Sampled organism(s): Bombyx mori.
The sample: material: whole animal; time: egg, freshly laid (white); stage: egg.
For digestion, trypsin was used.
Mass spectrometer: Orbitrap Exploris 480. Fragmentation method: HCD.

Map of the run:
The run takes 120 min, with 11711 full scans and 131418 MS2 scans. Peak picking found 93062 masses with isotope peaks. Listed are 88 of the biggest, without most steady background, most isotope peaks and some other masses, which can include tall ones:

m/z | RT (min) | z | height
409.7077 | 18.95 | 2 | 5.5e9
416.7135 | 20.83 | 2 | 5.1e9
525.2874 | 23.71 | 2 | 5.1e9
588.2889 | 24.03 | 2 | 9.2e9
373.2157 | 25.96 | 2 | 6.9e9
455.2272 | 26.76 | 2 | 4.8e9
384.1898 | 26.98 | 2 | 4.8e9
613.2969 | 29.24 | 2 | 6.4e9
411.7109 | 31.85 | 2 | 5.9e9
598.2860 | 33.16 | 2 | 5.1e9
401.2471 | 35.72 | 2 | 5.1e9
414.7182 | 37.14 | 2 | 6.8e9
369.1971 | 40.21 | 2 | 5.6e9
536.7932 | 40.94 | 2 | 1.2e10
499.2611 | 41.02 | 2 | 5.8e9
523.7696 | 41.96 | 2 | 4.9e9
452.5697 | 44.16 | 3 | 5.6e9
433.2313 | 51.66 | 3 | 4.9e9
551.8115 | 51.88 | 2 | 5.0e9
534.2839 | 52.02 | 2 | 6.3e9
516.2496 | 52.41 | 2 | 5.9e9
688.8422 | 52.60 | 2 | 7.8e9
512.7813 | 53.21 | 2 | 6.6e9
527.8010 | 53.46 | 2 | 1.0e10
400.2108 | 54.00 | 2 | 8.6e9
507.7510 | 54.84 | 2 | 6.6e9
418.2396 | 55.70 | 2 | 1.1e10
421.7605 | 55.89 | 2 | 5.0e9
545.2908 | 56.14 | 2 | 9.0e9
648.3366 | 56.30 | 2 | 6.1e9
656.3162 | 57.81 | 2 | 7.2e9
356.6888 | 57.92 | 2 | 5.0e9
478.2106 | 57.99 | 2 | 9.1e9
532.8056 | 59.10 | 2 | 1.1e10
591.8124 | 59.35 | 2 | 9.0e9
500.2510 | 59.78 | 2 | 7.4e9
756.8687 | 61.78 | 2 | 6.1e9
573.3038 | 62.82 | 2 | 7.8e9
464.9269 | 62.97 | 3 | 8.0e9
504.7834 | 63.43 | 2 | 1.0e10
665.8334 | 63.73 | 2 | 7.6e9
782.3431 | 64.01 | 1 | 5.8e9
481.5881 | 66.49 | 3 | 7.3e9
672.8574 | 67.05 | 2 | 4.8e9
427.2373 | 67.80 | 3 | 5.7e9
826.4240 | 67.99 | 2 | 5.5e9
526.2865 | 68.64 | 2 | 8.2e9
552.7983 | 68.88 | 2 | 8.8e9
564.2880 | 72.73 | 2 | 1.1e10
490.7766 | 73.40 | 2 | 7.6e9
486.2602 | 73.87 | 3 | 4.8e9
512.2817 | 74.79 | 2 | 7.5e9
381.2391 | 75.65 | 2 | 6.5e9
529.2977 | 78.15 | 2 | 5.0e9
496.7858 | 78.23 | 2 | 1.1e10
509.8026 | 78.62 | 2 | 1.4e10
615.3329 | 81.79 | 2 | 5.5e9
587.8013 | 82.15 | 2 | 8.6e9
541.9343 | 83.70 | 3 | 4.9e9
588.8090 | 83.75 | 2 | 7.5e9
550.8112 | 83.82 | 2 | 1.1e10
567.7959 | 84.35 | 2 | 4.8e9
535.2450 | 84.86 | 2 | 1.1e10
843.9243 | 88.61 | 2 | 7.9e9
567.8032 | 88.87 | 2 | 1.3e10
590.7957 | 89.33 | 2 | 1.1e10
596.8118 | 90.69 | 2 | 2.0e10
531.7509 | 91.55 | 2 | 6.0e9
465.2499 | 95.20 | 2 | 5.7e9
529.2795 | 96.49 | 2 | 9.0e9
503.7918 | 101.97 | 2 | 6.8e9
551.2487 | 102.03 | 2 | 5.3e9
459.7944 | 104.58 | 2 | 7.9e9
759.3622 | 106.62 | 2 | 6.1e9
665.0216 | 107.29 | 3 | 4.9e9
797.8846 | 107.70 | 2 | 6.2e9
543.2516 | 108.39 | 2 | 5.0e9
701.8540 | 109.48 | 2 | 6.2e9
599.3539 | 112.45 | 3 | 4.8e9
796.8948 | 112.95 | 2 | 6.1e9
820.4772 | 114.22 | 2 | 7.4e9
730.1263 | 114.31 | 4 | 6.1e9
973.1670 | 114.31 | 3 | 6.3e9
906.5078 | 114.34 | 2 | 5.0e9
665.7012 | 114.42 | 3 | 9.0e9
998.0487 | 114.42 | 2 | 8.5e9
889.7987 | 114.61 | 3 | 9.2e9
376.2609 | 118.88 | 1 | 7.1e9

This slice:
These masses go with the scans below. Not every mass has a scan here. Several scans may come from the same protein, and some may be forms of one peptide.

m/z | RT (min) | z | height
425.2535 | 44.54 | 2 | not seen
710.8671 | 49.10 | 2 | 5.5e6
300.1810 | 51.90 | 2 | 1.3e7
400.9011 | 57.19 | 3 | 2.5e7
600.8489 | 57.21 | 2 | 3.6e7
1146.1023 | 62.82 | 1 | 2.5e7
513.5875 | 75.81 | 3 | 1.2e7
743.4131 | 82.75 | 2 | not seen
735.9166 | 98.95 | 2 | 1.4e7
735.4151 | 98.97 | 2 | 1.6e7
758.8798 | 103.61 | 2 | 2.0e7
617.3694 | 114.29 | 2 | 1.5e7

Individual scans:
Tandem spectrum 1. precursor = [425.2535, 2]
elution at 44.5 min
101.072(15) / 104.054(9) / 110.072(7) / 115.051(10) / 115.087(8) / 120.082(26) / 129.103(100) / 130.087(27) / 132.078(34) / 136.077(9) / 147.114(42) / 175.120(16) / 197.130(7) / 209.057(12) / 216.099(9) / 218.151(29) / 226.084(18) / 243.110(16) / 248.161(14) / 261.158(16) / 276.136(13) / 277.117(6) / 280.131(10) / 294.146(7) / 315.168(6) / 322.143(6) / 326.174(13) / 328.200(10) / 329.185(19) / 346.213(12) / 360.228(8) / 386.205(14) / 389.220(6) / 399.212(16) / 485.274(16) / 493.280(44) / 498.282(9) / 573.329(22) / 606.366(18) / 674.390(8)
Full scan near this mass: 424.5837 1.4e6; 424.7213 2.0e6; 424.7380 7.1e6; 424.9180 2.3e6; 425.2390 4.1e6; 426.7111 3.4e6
Peak labels: 120.082 [F immonium]; 129.103 [y1-H2O]; 130.087 [y1-NH3]; 147.114 [y1]; 248.161 [y2]; 573.329 [y5]
Best candidate: KFPLDTK at M+1
How sure: 75%
Close rivals: n/a

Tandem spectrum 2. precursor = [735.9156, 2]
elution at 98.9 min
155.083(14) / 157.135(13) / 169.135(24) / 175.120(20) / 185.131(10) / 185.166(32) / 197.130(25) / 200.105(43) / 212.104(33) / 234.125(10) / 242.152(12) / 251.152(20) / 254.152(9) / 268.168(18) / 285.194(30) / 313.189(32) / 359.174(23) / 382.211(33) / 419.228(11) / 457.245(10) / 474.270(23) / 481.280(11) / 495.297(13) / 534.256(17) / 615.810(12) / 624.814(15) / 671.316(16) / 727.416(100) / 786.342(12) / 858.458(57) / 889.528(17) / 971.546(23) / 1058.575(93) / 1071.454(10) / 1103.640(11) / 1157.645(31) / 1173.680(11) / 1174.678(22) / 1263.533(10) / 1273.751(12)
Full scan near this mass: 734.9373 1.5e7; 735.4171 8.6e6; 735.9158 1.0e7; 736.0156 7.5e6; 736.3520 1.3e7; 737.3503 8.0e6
Peak labels: 155.083 [internal PG]; 157.135 [internal AL-CO]; 169.135 [internal VP-CO]; 175.120 [y1]; 185.131 [internal AL]; 197.130 [internal VP]; 200.105 [b3]; 242.152 [internal GAL]; 254.152 [internal PGV]; 285.194 [a4]; 313.189 [b4]; 457.245 [y4-NH3]; 474.270 [y4]; 481.280 [b6-H2O]; 727.416 [y7]; 858.458 [y8]; 971.546 [y9]; 1058.575 [y10]; 1157.645 [y11]
Best candidate: AGALVSIMPGVPTTR at M+1
How sure: 99%
Close rivals: n/a

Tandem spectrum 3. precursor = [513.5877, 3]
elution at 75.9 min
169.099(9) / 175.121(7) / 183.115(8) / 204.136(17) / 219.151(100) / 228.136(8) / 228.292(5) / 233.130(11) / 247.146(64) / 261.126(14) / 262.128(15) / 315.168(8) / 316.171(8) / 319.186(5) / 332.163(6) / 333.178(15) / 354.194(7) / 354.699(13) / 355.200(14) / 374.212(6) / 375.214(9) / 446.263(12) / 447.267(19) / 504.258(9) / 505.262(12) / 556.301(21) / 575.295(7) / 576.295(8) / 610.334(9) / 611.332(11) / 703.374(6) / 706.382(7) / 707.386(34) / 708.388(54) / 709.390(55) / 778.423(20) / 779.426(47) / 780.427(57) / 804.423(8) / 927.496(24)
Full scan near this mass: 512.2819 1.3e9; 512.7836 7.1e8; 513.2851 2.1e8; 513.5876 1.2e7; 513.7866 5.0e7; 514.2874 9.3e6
Peak labels: 175.121 [y1]; 228.136 [b2]; 556.301 [y4]; 703.374 [y5]; 804.423 [y6]
Best candidate: LNYGTGETFPHFR
How sure: 90%
Close rivals: n/a

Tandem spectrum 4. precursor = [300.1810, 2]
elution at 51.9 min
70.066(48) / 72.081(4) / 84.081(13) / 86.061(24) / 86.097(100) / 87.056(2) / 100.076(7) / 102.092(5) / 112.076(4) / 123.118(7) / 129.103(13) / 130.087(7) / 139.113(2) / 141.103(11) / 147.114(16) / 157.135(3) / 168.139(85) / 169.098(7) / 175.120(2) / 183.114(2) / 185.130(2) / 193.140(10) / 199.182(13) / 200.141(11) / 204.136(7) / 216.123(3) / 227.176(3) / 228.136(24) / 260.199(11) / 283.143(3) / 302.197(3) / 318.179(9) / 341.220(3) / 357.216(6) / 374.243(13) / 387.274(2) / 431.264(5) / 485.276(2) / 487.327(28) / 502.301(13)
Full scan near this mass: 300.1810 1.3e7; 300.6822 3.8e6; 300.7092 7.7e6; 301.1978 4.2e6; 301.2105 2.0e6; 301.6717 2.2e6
Peak labels: -
Best candidate: no reliable match

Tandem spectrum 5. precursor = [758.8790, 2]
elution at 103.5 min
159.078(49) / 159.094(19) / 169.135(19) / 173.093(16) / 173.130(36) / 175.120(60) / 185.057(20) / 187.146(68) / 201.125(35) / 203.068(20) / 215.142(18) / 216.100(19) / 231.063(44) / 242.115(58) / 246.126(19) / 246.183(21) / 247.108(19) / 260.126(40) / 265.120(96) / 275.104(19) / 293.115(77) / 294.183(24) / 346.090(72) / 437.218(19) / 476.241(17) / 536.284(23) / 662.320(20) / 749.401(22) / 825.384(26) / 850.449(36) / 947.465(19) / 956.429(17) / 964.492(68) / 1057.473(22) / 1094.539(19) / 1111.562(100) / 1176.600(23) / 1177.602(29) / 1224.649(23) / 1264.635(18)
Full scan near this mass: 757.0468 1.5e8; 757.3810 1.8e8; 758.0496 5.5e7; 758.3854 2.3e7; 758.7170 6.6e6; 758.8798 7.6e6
Peak labels: 175.120 [y1]; 216.100 [internal NT]; 265.120 [a2]; 275.104 [b2-H2O]; 293.115 [b2]; 437.218 [y3]; 536.284 [y4]; 749.401 [y6]; 850.449 [y7]; 947.465 [y8-NH3]; 964.492 [y8]; 1094.539 [y9-NH3]; 1111.562 [y9]; 1224.649 [y10]
Best candidate: EYIFNTNVVFDR
How sure: 99%
Close rivals: n/a

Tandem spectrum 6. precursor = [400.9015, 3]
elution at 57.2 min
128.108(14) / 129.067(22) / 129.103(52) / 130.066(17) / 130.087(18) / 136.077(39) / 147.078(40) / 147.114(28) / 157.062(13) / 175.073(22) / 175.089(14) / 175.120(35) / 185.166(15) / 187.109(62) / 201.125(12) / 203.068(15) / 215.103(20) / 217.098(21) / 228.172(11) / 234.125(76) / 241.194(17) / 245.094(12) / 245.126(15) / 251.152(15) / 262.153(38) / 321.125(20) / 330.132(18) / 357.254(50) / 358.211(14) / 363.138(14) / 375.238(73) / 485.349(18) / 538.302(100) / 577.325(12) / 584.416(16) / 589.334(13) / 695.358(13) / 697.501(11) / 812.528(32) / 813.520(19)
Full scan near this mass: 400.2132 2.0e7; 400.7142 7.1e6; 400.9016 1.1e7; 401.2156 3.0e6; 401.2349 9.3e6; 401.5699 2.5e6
Peak labels: 129.103 [y1-H2O]; 130.087 [y1-NH3]; 147.078 [a2]; 147.114 [y1]; 157.062 [b2-H2O]; 175.073 [b2]; 330.132 [internal DVD]; 357.254 [y3]; 485.349 [y4]; 584.416 [y5]; 697.501 [y6]; 812.528 [y7]
Best candidate: SSDVDIVKPLK
How sure: 99%
Close rivals: n/a

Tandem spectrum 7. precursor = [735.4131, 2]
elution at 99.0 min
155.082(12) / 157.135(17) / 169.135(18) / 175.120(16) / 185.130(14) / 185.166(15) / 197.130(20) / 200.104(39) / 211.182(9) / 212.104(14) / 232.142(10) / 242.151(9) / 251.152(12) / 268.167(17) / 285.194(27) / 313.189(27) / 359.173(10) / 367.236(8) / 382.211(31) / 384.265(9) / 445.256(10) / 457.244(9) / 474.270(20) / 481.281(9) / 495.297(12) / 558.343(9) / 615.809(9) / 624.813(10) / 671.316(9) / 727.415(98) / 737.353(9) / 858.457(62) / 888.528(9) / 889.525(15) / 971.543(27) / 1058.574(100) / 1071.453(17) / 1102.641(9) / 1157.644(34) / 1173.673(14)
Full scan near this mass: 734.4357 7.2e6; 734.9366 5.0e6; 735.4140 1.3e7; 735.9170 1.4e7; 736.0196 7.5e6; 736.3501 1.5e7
Peak labels: 155.082 [internal PG]; 157.135 [internal AL-CO]; 169.135 [internal VP-CO]; 175.120 [y1]; 185.130 [internal AL]; 197.130 [internal VP]; 200.104 [b3]; 242.151 [internal GAL]; 285.194 [a4]; 313.189 [b4]; 457.244 [y4-NH3]; 474.270 [y4]; 481.281 [b6-H2O]; 727.415 [y7]; 858.457 [y8]; 971.543 [y9]; 1058.574 [y10]; 1157.644 [y11]
Best candidate: AGALVSIMPGVPTTR
How sure: 99%
Close rivals: n/a

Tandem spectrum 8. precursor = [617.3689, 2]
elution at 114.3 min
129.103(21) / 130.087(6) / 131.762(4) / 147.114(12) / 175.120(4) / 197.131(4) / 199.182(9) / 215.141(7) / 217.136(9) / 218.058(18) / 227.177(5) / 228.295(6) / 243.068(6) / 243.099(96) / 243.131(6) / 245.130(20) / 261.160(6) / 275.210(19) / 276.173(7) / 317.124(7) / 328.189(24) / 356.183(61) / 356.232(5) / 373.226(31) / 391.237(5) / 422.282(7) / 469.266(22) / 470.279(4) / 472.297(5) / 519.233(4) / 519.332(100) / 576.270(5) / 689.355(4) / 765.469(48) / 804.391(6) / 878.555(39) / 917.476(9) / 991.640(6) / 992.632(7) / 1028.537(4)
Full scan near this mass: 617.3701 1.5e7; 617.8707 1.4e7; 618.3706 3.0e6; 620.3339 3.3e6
Peak labels: 129.103 [y1-H2O]; 130.087 [y1-NH3]; 147.114 [y1]; 197.131 [internal VP]; 199.182 [internal LL-CO]; 217.136 [internal PF-CO]; 227.177 [internal LL]; 243.099 [b2]; 245.130 [internal PF]; 261.160 [internal LF]; 275.210 [y2]; 276.173 [internal FK]; 328.189 [a3]; 356.183 [b3]; 373.226 [internal PFK]; 422.282 [y3]; 469.266 [b4]; 472.297 [internal VPFK]; 519.332 [y4]; 765.469 [y6]; 878.555 [y7]; 991.640 [y8]
Best candidate: (ac)-AELLFVPFKK
How sure: 99%
Close rivals: n/a

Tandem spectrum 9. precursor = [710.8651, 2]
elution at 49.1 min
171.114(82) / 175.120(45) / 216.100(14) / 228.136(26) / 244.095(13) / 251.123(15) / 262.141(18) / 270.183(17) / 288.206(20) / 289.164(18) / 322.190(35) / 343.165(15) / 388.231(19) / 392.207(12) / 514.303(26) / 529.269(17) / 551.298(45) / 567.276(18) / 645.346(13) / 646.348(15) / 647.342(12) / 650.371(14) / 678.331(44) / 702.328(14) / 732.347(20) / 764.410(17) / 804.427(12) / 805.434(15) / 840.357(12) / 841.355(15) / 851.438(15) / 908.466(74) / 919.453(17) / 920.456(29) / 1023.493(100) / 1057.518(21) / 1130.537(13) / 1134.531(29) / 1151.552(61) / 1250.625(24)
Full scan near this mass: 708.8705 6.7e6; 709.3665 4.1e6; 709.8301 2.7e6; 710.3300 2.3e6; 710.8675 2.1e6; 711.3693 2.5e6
Peak labels: 171.114 [b2]; 175.120 [y1]; 216.100 [internal QD-CO]; 228.136 [internal VQ]; 244.095 [internal QD]; 270.183 [b3]; 289.164 [y2]; 343.165 [internal VQD]; 388.231 [y3]; 551.298 [y4]; 567.276 [y10-H2O++]; 650.371 [y5]; 764.410 [y6]; 851.438 [y7]; 908.466 [y8]; 1023.493 [y9]; 1134.531 [y10-NH3]; 1151.552 [y10]; 1250.625 [y11]
Best candidate: AVVQDGSNVYVNR
How sure: 99%
Close rivals: n/a

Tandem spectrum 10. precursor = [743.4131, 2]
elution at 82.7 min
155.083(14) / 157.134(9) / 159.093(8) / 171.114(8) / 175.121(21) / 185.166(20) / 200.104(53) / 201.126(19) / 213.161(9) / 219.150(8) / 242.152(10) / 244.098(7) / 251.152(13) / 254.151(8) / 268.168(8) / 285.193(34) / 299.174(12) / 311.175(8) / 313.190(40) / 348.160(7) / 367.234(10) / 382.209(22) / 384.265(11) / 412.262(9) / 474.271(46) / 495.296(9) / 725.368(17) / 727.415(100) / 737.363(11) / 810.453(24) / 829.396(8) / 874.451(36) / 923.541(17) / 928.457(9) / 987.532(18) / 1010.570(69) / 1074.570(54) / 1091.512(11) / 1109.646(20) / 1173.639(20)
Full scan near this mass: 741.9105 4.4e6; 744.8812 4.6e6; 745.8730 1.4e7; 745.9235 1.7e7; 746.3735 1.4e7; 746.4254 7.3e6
Compared with scan 7, this peptide measures about 16.00 Da heavier. The peaks in common include scan 7's b3, b4, y1, y4 and y7. Moved by the same mass: that scan's y8 to 874.451, y9 to 987.532, y10 to 1074.570, y11 to 1173.639.
Peak labels: 155.083 [internal PG]; 175.121 [y1]; 185.166 [internal LV-CO]; 200.104 [b3]; 201.126 [internal SI]; 213.161 [internal LV]; 242.152 [internal GAL]; 254.151 [internal PGV]; 285.193 [a4]; 313.190 [b4]; 348.160 [internal SIM(ox)]; 384.265 [a5]; 412.262 [b5]; 474.271 [y4]; 727.415 [y7]; 810.453 [y8-CH4SO]; 874.451 [y8]; 923.541 [y9-CH4SO]; 987.532 [y9]; 1010.570 [y10-CH4SO]; 1074.570 [y10]; 1109.646 [y11-CH4SO]; 1173.639 [y11]
Best candidate: AGALVSIM(ox)PGVPTTR
How sure: 99%
Close rivals: n/a

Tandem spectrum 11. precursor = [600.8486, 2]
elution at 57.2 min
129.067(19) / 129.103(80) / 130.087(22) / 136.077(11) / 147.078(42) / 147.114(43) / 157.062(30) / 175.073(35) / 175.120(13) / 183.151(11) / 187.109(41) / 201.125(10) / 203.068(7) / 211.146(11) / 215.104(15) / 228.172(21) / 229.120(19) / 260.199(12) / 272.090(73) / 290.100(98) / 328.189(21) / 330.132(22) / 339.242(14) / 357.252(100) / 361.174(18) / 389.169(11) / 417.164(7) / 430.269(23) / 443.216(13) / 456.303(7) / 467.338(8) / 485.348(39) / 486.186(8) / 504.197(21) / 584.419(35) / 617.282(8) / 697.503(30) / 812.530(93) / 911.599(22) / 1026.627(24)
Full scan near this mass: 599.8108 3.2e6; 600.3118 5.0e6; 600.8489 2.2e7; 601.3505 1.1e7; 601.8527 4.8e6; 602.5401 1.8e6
Same neutral mass as scan 6, in a different charge state and at about the same time. Shared peaks include scan 6's b2, y1, y3, y4, y5, y6 and y7.
Peak labels: 129.103 [y1-H2O]; 130.087 [y1-NH3]; 147.078 [a2]; 147.114 [y1]; 157.062 [b2-H2O]; 175.073 [b2]; 183.151 [internal PL-CO]; 187.109 [internal DV-CO]; 201.125 [internal DI-CO]; 203.068 [internal SD]; 211.146 [internal PL]; 215.104 [internal DV]; 228.172 [internal VK]; 229.120 [internal DI]; 260.199 [y2]; 272.090 [b3-H2O]; 290.100 [b3]; 328.189 [internal VDI]; 330.132 [internal DVD]; 339.242 [y3-H2O]; 357.252 [y3]; 361.174 [a4]; 389.169 [b4]; 417.164 [internal SDVD]; 443.216 [internal DVDI]; 456.303 [y8++]; 467.338 [y4-H2O]; 485.348 [y4]; 486.186 [b5-H2O]; 504.197 [b5]; 584.419 [y5]; 617.282 [b6]; 697.503 [y6]; 812.530 [y7]; 911.599 [y8]; 1026.627 [y9]
Best candidate: SSDVDIVKPLK
How sure: 99%
Close rivals: n/a

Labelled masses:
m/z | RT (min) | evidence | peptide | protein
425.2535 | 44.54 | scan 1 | KFPLDTK at M+1 (uncertain) | CN hydrolase domain-containing protein (A0A8R2APL8), if the peptide is right
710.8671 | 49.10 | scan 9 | AVVQDGSNVYVNR | a variant or close relative of CN hydrolase domain-containing protein (A0A8R2APL8)
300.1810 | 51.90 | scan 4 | unlabelled | -
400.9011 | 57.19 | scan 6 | SSDVDIVKPLK | BRO1 domain-containing protein (A0A8R1WH06)
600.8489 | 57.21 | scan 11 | SSDVDIVKPLK | BRO1 domain-containing protein (A0A8R1WH06)
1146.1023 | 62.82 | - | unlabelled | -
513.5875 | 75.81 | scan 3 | LNYGTGETFPHFR | CN hydrolase domain-containing protein (A0A8R2APL8)
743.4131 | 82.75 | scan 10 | AGALVSIM(ox)PGVPTTR | CN hydrolase domain-containing protein (A0A8R2APL8)
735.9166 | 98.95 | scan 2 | AGALVSIMPGVPTTR at M+1 | CN hydrolase domain-containing protein (A0A8R2APL8)
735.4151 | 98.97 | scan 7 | AGALVSIMPGVPTTR | CN hydrolase domain-containing protein (A0A8R2APL8)
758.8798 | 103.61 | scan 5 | EYIFNTNVVFDR | CN hydrolase domain-containing protein (A0A8R2APL8)
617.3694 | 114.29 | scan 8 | (ac)-AELLFVPFKK | BRO1 domain-containing protein (A0A8R1WH06)

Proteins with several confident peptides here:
- Scans 2, 3, 5, 7, 9 and 10: 4 peptides of CN hydrolase domain-containing protein (A0A8R2APL8) or of its close relatives. Scan 1 may belong here too.
- Scans 6, 8 and 11: 2 peptides of BRO1 domain-containing protein (A0A8R1WH06). These scans cover residues 2-22 of its 825 residues.